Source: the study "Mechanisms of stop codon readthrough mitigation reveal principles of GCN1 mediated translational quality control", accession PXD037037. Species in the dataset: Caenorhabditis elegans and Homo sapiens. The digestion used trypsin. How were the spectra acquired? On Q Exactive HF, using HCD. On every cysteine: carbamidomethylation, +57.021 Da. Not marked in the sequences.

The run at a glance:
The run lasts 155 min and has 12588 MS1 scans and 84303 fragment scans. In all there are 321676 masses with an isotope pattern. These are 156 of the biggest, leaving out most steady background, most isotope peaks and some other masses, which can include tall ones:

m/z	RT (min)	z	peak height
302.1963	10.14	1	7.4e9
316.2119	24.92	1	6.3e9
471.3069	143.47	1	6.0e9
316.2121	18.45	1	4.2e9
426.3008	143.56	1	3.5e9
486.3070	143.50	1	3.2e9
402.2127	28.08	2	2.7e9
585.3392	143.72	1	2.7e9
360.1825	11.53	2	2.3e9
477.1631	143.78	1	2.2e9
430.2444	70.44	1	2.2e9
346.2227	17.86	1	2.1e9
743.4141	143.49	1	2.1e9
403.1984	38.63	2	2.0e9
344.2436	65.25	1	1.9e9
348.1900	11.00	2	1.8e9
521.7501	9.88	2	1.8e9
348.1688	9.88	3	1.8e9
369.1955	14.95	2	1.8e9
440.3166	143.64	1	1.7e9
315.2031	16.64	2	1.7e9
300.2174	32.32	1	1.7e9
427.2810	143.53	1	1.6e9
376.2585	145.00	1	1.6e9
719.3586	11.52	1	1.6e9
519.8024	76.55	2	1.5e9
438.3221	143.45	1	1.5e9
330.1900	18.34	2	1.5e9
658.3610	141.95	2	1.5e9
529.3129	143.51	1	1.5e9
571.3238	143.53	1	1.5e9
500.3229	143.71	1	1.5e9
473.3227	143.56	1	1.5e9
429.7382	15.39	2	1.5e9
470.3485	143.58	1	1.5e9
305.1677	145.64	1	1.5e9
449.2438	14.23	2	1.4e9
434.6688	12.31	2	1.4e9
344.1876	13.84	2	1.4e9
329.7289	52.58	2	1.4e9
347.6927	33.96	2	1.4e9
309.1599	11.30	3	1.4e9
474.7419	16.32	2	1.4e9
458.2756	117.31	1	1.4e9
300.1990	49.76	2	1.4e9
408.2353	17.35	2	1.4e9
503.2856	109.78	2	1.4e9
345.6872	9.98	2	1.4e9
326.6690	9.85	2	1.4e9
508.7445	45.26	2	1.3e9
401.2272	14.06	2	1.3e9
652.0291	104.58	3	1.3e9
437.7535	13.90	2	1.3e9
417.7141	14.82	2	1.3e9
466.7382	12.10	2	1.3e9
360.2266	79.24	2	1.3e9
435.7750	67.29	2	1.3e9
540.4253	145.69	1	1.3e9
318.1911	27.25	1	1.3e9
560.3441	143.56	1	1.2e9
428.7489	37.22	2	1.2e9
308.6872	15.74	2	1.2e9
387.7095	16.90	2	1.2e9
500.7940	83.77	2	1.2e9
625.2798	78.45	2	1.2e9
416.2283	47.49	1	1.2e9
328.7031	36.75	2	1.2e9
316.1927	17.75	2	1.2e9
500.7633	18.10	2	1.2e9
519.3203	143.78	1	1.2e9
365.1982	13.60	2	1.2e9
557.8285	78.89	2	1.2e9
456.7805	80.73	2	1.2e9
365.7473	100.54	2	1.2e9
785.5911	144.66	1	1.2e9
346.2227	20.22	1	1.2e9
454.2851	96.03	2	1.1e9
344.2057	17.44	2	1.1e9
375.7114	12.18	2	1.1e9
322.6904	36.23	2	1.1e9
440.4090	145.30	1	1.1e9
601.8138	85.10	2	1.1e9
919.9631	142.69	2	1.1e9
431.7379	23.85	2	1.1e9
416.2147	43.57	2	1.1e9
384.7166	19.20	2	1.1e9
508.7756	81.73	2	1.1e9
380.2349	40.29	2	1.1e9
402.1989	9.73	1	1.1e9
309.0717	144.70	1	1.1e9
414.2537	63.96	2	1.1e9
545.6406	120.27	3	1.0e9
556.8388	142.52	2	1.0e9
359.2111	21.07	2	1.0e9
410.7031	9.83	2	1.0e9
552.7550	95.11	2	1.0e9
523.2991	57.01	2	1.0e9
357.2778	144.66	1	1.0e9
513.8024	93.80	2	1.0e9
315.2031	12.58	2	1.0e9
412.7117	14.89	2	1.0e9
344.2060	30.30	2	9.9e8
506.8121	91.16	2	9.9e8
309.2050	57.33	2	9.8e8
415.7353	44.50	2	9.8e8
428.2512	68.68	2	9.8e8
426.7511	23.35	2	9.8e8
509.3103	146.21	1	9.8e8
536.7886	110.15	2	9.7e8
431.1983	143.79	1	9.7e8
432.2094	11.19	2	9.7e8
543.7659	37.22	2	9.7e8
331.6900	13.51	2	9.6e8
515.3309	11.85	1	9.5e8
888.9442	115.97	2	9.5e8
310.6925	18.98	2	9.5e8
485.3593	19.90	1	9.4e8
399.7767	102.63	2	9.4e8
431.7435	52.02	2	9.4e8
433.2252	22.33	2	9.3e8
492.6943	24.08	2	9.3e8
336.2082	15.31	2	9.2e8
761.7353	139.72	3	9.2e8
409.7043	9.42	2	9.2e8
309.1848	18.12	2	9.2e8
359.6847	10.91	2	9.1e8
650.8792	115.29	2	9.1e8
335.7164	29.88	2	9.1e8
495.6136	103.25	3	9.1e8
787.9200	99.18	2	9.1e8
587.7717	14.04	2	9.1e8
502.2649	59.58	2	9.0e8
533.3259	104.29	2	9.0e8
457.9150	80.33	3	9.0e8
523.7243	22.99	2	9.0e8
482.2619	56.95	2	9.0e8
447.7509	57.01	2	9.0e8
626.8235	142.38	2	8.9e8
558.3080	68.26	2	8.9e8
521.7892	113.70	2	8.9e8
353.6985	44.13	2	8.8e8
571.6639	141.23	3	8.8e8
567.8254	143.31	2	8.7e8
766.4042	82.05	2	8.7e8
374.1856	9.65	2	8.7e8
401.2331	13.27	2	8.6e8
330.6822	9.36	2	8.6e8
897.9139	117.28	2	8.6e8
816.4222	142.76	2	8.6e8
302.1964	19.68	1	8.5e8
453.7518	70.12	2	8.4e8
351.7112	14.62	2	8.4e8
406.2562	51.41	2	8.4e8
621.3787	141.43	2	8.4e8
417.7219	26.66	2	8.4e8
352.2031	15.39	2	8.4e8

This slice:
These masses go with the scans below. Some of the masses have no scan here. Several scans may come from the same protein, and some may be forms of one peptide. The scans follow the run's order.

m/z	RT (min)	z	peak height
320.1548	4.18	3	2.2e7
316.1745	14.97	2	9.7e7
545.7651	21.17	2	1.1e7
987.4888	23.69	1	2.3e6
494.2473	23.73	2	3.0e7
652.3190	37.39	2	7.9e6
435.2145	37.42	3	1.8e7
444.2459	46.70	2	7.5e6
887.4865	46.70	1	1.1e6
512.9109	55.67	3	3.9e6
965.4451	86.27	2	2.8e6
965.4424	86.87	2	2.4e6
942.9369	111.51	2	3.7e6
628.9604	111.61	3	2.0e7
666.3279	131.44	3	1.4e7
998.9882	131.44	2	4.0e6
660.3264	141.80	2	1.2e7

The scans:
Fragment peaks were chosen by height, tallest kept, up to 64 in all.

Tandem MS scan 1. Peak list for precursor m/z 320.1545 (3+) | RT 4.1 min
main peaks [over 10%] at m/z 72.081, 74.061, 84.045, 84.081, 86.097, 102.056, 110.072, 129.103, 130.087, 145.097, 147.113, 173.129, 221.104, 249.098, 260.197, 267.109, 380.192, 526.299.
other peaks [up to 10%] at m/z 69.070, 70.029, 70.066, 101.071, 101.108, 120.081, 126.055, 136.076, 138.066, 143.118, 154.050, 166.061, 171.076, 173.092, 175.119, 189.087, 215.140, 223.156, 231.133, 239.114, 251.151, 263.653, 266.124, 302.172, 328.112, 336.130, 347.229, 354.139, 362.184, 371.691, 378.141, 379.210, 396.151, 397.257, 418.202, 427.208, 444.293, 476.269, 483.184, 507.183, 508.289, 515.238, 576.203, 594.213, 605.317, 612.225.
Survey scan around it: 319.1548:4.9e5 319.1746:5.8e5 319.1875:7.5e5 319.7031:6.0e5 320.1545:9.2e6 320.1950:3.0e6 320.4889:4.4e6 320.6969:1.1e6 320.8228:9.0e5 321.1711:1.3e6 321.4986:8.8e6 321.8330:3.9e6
Putative peptide: SEHEESLK
Conf.: 0.75
Other contenders: SEHEESIK - 0.20
Source protein: NUCleoBindin homolog (nucb-1, Q8MQ51)
Fragment matches (top candidate): y1(2+) (74.061), imm(E-H2O) (84.045), imm(K-NH3) (84.081), imm(L/I) (86.097), imm(K) (101.108), imm(E) (102.056), imm(H) (110.072), y1-H2O (129.103), y1-NH3 (130.087), y1 (147.113), a2 (189.087), int. EH-CO (239.114), int. EH-H2O (249.098), y2 (260.197), int. EH (267.109), b3-H2O (336.130), y3 (347.229), b3 (354.139), y6(2+) (371.691), int. EHE-H2O (378.141), int. EHE (396.151), y7-H2O(2+) (427.208), y4 (476.269), b4 (483.184), b5-H2O (594.213), y5 (605.317), b5 (612.225)

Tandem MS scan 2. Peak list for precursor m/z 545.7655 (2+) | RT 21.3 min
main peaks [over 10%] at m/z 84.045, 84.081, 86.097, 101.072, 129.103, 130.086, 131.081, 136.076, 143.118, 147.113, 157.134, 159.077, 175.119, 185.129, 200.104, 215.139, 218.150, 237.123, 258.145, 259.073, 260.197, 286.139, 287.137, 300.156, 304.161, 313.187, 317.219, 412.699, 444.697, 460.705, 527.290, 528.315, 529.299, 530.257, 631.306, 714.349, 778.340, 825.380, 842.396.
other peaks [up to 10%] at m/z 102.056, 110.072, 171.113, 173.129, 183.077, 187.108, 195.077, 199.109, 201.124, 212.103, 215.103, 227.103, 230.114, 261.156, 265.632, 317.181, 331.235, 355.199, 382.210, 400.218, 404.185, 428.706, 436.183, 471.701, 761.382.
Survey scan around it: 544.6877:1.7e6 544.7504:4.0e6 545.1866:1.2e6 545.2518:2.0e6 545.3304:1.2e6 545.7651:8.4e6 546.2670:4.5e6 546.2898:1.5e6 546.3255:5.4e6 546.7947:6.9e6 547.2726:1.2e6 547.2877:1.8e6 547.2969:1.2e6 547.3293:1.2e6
Putative peptide: LAQM(ox)TPEER
Conf.: 0.99
Source protein: NUCleoBindin homolog (nucb-1, Q8MQ51)
Fragment matches: imm(E-H2O) (84.045), imm(L/I) (86.097), imm(Q) (101.072), imm(E) (102.056), a2 (157.134), y1 (175.119), b2 (185.129), y4(2+) (265.632), y2-NH3 (287.137), y2 (304.161), b3 (313.187), y7-H2O(2+) (444.697), y4 (530.257), y5 (631.306), y6 (778.340), y7-CH4SO (842.396)

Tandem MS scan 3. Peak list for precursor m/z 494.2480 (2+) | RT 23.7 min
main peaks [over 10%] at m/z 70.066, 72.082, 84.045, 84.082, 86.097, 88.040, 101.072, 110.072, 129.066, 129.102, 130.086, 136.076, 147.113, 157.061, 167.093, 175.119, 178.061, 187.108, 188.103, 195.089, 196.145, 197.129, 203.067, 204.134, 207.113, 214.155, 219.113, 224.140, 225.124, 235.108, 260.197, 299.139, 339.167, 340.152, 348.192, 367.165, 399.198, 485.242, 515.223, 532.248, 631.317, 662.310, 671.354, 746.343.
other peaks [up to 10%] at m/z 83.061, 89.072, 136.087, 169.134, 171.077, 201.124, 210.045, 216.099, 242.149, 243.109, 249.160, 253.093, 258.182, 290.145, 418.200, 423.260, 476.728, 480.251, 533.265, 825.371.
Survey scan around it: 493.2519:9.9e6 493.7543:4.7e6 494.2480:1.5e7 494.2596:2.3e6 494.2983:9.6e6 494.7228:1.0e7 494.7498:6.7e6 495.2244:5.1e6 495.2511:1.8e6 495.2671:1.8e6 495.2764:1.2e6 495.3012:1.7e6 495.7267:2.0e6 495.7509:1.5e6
Putative peptide: QIDVNQDR
Conf.: 0.99
Source protein: NUCleoBindin homolog (nucb-1, Q8MQ51)
Fragment matches: imm(V) (72.082), imm(Q-NH3) (84.045), imm(L/I) (86.097), imm(D) (88.040), a1 (101.072), y1 (175.119), a2 (214.155), b2-H2O (224.140), b2-NH3 (225.124), b2 (242.149), y2 (290.145), b3-H2O (339.167), b3-NH3 (340.152), precursor-H2O(2+) (485.242), y4-NH3 (515.223), y4 (532.248), y5 (631.317), y6 (746.343)

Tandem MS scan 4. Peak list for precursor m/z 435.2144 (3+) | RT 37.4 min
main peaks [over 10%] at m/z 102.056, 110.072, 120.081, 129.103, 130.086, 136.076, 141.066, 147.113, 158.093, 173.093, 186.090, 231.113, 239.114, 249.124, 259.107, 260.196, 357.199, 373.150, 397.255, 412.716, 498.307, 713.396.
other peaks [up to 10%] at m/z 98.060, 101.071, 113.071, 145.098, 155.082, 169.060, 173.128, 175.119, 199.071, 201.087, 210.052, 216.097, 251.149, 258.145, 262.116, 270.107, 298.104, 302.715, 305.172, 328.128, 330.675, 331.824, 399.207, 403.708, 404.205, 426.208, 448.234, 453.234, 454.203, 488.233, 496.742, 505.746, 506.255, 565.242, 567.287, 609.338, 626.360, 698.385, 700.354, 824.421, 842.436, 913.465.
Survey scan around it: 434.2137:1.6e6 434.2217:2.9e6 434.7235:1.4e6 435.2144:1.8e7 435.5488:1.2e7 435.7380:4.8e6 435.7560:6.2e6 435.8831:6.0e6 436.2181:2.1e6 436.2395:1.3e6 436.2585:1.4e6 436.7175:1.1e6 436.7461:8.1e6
Putative peptide: EFNAESQTHLK
Conf.: 0.99
Source protein: Globin-like protein (glb-1, P30627)
Fragment matches: imm(Q) (101.071), a1 (102.056), imm(H) (110.072), imm(F) (120.081), y1-H2O (129.103), y1-NH3 (130.086), y1 (147.113), int. AE-CO (173.093), int. AE (201.087), int. SQ (216.097), int. TH (239.114), a2 (249.124), int. HL (251.149), b2-H2O (259.107), y2 (260.196), int. FN (262.116), y5-NH3(2+) (305.172), y6(2+) (357.199), b3-H2O (373.150), y3 (397.255), y7-H2O(2+) (412.716), y8-H2O(2+) (448.234), int. SQTH (454.203), y4 (498.307), y9-NH3(2+) (505.746), y5-NH3 (609.338), y5 (626.360), y6 (713.396), y7-H2O (824.421), y7 (842.436), y8 (913.465)

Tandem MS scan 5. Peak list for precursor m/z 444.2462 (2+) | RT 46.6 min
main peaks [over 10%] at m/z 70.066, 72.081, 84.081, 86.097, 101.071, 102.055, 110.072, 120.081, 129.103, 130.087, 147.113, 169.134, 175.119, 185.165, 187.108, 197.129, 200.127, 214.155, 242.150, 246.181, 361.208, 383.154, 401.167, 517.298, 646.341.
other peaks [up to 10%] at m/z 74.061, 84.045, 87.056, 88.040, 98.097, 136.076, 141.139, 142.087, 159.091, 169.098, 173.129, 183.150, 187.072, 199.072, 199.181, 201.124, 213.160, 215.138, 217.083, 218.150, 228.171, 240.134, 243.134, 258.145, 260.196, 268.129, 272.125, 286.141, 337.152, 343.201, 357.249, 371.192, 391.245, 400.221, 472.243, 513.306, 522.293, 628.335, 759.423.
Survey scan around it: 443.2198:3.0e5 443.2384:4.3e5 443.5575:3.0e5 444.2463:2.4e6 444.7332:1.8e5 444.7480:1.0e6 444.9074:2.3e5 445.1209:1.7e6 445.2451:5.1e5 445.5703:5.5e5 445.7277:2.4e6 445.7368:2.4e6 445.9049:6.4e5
Putative peptide: QIEEQIK
Conf.: 0.90
Source protein: NUCleoBindin homolog (nucb-1, Q8MQ51) (or a close relative)
Fragment matches: imm(E-H2O) (84.045), imm(K-NH3) (84.081), imm(L/I) (86.097), a1 (101.071), imm(E) (102.055), y1-H2O (129.103), y1-NH3 (130.087), y1 (147.113), a2 (214.155), int. IE-CO (215.138), b2 (242.150), int. IE (243.134), y2 (260.196), a3 (343.201), b3 (371.192), y4 (517.298), y5-H2O (628.335), y5 (646.341), y6 (759.423)

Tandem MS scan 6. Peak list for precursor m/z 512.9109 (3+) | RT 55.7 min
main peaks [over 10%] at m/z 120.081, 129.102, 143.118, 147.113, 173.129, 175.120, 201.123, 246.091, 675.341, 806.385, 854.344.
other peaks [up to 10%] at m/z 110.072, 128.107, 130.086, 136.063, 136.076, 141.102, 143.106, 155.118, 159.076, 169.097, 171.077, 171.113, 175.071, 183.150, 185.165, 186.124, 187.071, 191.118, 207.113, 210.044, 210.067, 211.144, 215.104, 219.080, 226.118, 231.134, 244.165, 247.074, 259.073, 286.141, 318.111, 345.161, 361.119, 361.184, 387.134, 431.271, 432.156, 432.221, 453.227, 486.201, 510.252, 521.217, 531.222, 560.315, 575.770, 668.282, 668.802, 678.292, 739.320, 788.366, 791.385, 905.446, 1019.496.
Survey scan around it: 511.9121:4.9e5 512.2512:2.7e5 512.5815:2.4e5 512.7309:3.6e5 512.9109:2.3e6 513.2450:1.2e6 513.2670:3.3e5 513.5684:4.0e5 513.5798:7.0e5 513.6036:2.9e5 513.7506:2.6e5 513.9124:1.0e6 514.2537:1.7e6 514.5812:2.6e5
Putative peptide: TVADMNVMDEQRK
Conf.: 0.99
Source protein: NUCleoBindin homolog (nucb-1, Q8MQ51)
Fragment matches: y1-H2O (129.102), y1-NH3 (130.086), int. VA-CO (143.118), y1 (147.113), int. AD-CO (159.076), int. VA (171.113), a2 (173.129), int. AD (187.071), b2 (201.123), int. DM-CO (219.080), a3 (244.165), int. MN (246.091), int. DM (247.074), int. VAD (286.141), int. ADM (318.111), int. MNV (345.161), int. DMN (361.119), y3 (431.271), int. ADMN (432.156), y7(2+) (453.227), y8(2+) (510.252), y4 (560.315), y9(2+) (575.770), y11(2+) (668.802), y5 (675.341), y6-H2O (788.366), y6 (806.385), y7 (905.446), y8 (1019.496)

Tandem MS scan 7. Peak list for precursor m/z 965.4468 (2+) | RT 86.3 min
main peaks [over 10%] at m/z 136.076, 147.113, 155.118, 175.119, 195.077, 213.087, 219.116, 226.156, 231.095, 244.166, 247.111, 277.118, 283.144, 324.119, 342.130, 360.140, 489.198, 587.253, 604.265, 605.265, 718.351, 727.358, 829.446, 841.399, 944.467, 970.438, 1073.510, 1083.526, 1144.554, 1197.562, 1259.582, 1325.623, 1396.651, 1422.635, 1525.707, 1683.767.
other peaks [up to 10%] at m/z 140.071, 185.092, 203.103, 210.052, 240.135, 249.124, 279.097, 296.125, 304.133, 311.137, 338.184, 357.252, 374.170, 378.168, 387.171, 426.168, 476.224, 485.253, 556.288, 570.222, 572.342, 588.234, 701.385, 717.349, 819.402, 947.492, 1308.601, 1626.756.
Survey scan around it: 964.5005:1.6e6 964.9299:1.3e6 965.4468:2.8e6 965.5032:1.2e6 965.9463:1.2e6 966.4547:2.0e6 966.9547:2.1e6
Putative peptide: M(ox)VGTEAQNIENGNAFYR
Conf.: 0.99
Source protein: Globin-like protein (glb-1, P30627)
Fragment matches: imm(Y) (136.076), y1 (175.119), a2 (219.116), b3-CH4SO (240.135), b2 (247.111), b3 (304.133), y2 (338.184), b4-H2O (387.171), y3 (485.253), y4 (556.288), b6-H2O (587.253), b6 (605.265), y6 (727.358), y7 (841.399), y8 (970.438), y9 (1083.526), y10 (1197.562), y11-NH3 (1308.601), y11 (1325.623), y12 (1396.651), y13 (1525.707), y14 (1626.756), y15 (1683.767)
Probable co-eluting peptide: ETEFYDAENQENTIPK, 2+, precursor 964.43. Ions: y1 (147.113), y2 (244.166), y3 (357.252), b3 (360.140), y5 (572.342), y6 (701.385), y7 (829.446)

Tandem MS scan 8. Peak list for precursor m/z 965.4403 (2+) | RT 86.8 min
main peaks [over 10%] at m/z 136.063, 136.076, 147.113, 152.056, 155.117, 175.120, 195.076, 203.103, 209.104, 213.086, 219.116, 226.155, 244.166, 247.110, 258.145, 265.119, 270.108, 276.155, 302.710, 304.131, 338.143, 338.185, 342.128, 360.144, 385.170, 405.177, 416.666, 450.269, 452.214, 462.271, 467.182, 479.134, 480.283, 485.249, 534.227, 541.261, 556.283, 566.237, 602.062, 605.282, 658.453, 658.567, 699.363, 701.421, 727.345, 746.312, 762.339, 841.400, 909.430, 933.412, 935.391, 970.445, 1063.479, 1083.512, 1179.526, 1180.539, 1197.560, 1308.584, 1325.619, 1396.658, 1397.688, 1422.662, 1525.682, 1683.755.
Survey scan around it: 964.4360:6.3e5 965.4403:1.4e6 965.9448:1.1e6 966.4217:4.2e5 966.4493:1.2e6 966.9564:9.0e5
Same precursor as scan 7 and at about the same time. Shared peaks include that scan's y7, y8, y9, y10, y11, y12, y13 and y15.
Putative peptide: M(ox)VGTEAQNIENGNAFYR
Conf.: 0.99
Source protein: Globin-like protein (glb-1, P30627)
Fragment matches: imm(Y) (136.076), y1 (175.120), a2 (219.116), b2 (247.110), int. VGT (258.145), b3 (304.131), y2 (338.185), b4 (405.177), y3 (485.249), b5 (534.227), b6-CH4SO (541.261), y4 (556.283), y6 (727.345), y7 (841.400), y8 (970.445), y9 (1083.512), y10-NH3 (1180.539), y10 (1197.560), y11-NH3 (1308.584), y11 (1325.619), y12 (1396.658), y13 (1525.682), y15 (1683.755)

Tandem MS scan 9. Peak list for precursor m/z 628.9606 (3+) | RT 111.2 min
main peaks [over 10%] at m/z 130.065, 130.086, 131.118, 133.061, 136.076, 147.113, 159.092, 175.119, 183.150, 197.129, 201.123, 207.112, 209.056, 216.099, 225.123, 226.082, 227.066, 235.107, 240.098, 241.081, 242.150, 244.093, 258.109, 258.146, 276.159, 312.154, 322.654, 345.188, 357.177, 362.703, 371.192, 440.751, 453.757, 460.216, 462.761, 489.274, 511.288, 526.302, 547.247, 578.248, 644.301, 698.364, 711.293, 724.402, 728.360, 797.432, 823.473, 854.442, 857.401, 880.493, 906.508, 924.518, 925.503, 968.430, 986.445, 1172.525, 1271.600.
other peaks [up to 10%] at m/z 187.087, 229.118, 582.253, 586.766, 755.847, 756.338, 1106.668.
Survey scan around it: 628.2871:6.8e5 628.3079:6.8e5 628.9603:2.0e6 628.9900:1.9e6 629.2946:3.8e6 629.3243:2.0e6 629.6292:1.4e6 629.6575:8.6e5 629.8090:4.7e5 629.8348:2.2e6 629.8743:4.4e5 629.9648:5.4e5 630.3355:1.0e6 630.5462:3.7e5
Putative peptide: DQLQEVWEESDHLEK
Conf.: 0.99
Source protein: NUCleoBindin homolog (nucb-1, Q8MQ51)
Fragment matches: y1-NH3 (130.086), y1 (147.113), imm(W) (159.092), a2 (216.099), b2-H2O (226.082), b2-NH3 (227.066), b2 (244.093), y2-H2O (258.146), y2 (276.159), b3 (357.177), int. LQE (371.192), y4 (526.302), y9-NH3(2+) (578.248), y9(2+) (586.766), y6 (728.360), y12-H2O(2+) (755.847), y12-NH3(2+) (756.338), y7 (857.401), y8-H2O (968.430), y8 (986.445), y9 (1172.525), y10 (1271.600)

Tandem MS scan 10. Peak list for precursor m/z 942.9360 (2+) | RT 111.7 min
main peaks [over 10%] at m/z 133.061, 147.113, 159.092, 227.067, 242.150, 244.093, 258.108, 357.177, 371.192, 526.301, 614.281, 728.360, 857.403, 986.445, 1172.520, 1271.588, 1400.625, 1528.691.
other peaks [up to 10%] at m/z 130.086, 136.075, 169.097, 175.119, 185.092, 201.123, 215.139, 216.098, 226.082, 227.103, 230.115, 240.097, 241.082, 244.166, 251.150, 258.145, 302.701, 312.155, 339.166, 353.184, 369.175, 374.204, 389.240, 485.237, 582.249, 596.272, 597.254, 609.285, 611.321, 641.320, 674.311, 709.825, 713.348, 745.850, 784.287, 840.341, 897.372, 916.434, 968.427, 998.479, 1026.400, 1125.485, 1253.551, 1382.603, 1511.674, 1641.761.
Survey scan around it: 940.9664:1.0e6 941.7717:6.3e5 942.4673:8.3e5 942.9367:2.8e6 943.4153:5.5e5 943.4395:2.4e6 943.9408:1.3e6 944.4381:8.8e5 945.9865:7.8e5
The same neutral mass as scan 9, in a different charge state. Recurring here: scan 9's b3, y1, y4, y6, y7, y8, y9 and y10.
Putative peptide: DQLQEVWEESDHLEK
Conf.: 0.99
Source protein: NUCleoBindin homolog (nucb-1, Q8MQ51)
Fragment matches: y1-NH3 (130.086), y1 (147.113), imm(W) (159.092), a2 (216.098), b2-H2O (226.082), b2-NH3 (227.067), int. QE-CO (230.115), int. QE-H2O (240.097), int. QL (242.150), b2 (244.093), int. HL (251.150), int. QE (258.108), y2-H2O (258.145), b3-H2O (339.166), int. LQE-H2O (353.184), b3 (357.177), int. LQE (371.192), y3 (389.240), b4 (485.237), y4 (526.301), b5-H2O (596.272), b5-NH3 (597.254), b5 (614.281), y5 (641.320), b6 (713.348), y6 (728.360), y7 (857.403), y8-H2O (968.427), y8 (986.445), y9 (1172.520), y10 (1271.588), y11-H2O (1382.603), y11 (1400.625), y12-NH3 (1511.674), y12 (1528.691), y13 (1641.761)

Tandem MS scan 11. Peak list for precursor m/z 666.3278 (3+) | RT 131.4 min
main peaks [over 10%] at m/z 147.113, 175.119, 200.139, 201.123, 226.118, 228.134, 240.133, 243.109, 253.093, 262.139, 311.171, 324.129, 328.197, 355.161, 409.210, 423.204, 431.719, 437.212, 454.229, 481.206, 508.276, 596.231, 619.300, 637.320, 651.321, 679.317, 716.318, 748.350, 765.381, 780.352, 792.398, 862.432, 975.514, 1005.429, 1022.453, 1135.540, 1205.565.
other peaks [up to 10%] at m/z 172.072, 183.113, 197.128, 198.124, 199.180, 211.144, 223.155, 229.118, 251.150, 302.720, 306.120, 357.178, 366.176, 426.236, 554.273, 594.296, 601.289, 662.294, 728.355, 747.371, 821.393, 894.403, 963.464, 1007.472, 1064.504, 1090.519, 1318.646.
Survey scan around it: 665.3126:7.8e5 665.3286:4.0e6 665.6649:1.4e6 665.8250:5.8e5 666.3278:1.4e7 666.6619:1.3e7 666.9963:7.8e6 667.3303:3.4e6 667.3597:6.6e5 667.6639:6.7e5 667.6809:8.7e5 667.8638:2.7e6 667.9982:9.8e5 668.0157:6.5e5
Putative peptide: AGNIADHIDDLPQEVFDK
Conf.: 0.99
Source protein: NUCleoBindin homolog (nucb-1, Q8MQ51)
Fragment matches: y1 (147.113), int. GN (172.072), int. PQ-CO (198.124), int. NI-CO (200.139), int. ID-CO (201.123), int. LP (211.144), int. HI-CO (223.155), int. PQ (226.118), int. NI (228.134), int. ID (229.118), b3 (243.109), int. HI (251.150), int. DH (253.093), y2 (262.139), int. ADH (324.129), int. PQE (355.161), int. QEV (357.178), int. DHI (366.176), y3 (409.210), y7-NH3(2+) (423.204), y7(2+) (431.719), int. IADH (437.212), int. DLPQ (454.229), int. DHID (481.206), y4 (508.276), y5 (637.320), y11-NH3(2+) (651.321), b7-NH3 (662.294), b7 (679.317), y12(2+) (728.355), y6-H2O (747.371), y6-NH3 (748.350), y6 (765.381), b8 (792.398), y14(2+) (821.393), y7 (862.432), y17(2+) (963.464), y8 (975.514), b10-NH3 (1005.429), b10 (1022.453), b11 (1135.540), y10 (1205.565), y11 (1318.646)

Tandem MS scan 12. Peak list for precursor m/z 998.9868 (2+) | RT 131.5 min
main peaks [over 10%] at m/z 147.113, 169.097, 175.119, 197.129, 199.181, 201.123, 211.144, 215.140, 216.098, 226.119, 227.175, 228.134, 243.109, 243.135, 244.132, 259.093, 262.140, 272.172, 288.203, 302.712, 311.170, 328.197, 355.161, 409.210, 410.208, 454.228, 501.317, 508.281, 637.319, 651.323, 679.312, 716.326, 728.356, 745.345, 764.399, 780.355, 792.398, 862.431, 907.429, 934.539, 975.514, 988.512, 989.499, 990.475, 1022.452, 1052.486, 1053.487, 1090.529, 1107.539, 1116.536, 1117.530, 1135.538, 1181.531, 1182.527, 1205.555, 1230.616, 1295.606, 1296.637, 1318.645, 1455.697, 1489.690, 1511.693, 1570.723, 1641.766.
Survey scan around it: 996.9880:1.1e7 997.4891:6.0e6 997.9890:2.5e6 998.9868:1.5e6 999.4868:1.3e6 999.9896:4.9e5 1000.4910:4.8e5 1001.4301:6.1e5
Same neutral mass as scan 11, in a different charge state and at about the same time. Recurring here: scan 11's y3, y4, y5, y7, y8, y10, y11 and y12(2+).
Putative peptide: AGNIADHIDDLPQEVFDK
Conf.: 0.99
Source protein: NUCleoBindin homolog (nucb-1, Q8MQ51)
Fragment matches: y1 (147.113), int. LP (211.144), int. PQ (226.119), int. NI (228.134), b3 (243.109), y2-H2O (244.132), y2 (262.140), int. PQE (355.161), y3 (409.210), b5-NH3 (410.208), int. DLPQ (454.228), y4 (508.281), y5 (637.319), y11-NH3(2+) (651.323), b7 (679.312), int. PQEVFD (716.326), y12(2+) (728.356), b14(2+) (745.345), a8 (764.399), b8 (792.398), y7 (862.431), b9 (907.429), y8 (975.514), precursor-NH3(2+) (990.475), b10 (1022.452), y9 (1090.529), a11 (1107.539), b11-H2O (1117.530), b11 (1135.538), y10 (1205.555), y11 (1318.645), y12 (1455.697), b14 (1489.690), y13 (1570.723), y14 (1641.766)

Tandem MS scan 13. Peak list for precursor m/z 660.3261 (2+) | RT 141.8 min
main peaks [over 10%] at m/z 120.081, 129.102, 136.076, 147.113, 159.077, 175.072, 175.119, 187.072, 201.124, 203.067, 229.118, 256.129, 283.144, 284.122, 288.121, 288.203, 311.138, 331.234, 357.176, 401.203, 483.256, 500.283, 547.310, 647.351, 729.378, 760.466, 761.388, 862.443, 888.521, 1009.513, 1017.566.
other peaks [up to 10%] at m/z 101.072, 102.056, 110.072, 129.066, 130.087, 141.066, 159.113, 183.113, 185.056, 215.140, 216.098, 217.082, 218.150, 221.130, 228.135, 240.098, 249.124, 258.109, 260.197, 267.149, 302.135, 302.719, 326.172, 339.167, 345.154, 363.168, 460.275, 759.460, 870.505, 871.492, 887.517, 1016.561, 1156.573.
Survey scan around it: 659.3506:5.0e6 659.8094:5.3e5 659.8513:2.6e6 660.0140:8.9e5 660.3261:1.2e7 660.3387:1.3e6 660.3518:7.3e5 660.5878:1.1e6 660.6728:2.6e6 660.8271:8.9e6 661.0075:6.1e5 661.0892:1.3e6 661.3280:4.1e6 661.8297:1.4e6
Putative peptide: YFFTNFPDLR
Conf.: 0.99
Source protein: Globin-like protein (glb-1, P30627)
Fragment matches: imm(F) (120.081), imm(Y) (136.076), y1 (175.119), int. DL-CO (201.124), int. TN (216.098), int. FT-CO (221.130), int. DL (229.118), int. FT (249.124), a2 (283.144), y2 (288.203), b2 (311.138), int. PDL (326.172), int. FTN-H2O (345.154), int. FTN (363.168), y4-NH3 (483.256), y4 (500.283), y5 (647.351), y6 (761.388), y7 (862.443), y8 (1009.513), y9 (1156.573)

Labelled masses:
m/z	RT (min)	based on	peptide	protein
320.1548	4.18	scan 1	SEHEESLK (I or L uncertain)	nucb-1
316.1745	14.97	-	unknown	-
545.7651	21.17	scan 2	LAQM(ox)TPEER	nucb-1
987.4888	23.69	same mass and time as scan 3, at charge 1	QIDVNQDR	nucb-1
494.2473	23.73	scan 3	QIDVNQDR	nucb-1
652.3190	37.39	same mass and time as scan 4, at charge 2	EFNAESQTHLK	glb-1
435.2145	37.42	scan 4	EFNAESQTHLK	glb-1
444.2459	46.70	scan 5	QIEEQIK	nucb-1 (or a close relative)
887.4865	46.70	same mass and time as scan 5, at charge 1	QIEEQIK	nucb-1 (or a close relative)
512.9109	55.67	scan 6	TVADMNVMDEQRK	nucb-1
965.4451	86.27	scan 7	M(ox)VGTEAQNIENGNAFYR	glb-1
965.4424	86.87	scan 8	M(ox)VGTEAQNIENGNAFYR	glb-1
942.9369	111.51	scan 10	DQLQEVWEESDHLEK	nucb-1
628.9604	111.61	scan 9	DQLQEVWEESDHLEK	nucb-1
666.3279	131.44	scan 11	AGNIADHIDDLPQEVFDK	nucb-1
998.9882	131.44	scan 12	AGNIADHIDDLPQEVFDK	nucb-1
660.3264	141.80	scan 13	YFFTNFPDLR	glb-1

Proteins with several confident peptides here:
- Scans 1, 2, 3, 5, 6, 9, 10, 11 and 12: 7 peptides of NUCleoBindin homolog (nucb-1, Q8MQ51). These scans cover residues 102-119, 134-140, 174-186, 204-212, 217-224, 239-253 and 316-323 of its 467 residues. 1 of the peptides could also come from a close relative.
- Scans 4, 7, 8 and 13: 3 peptides of Globin-like protein (glb-1, P30627). These scans cover residues 20-46 and 142-152 of its 159 residues.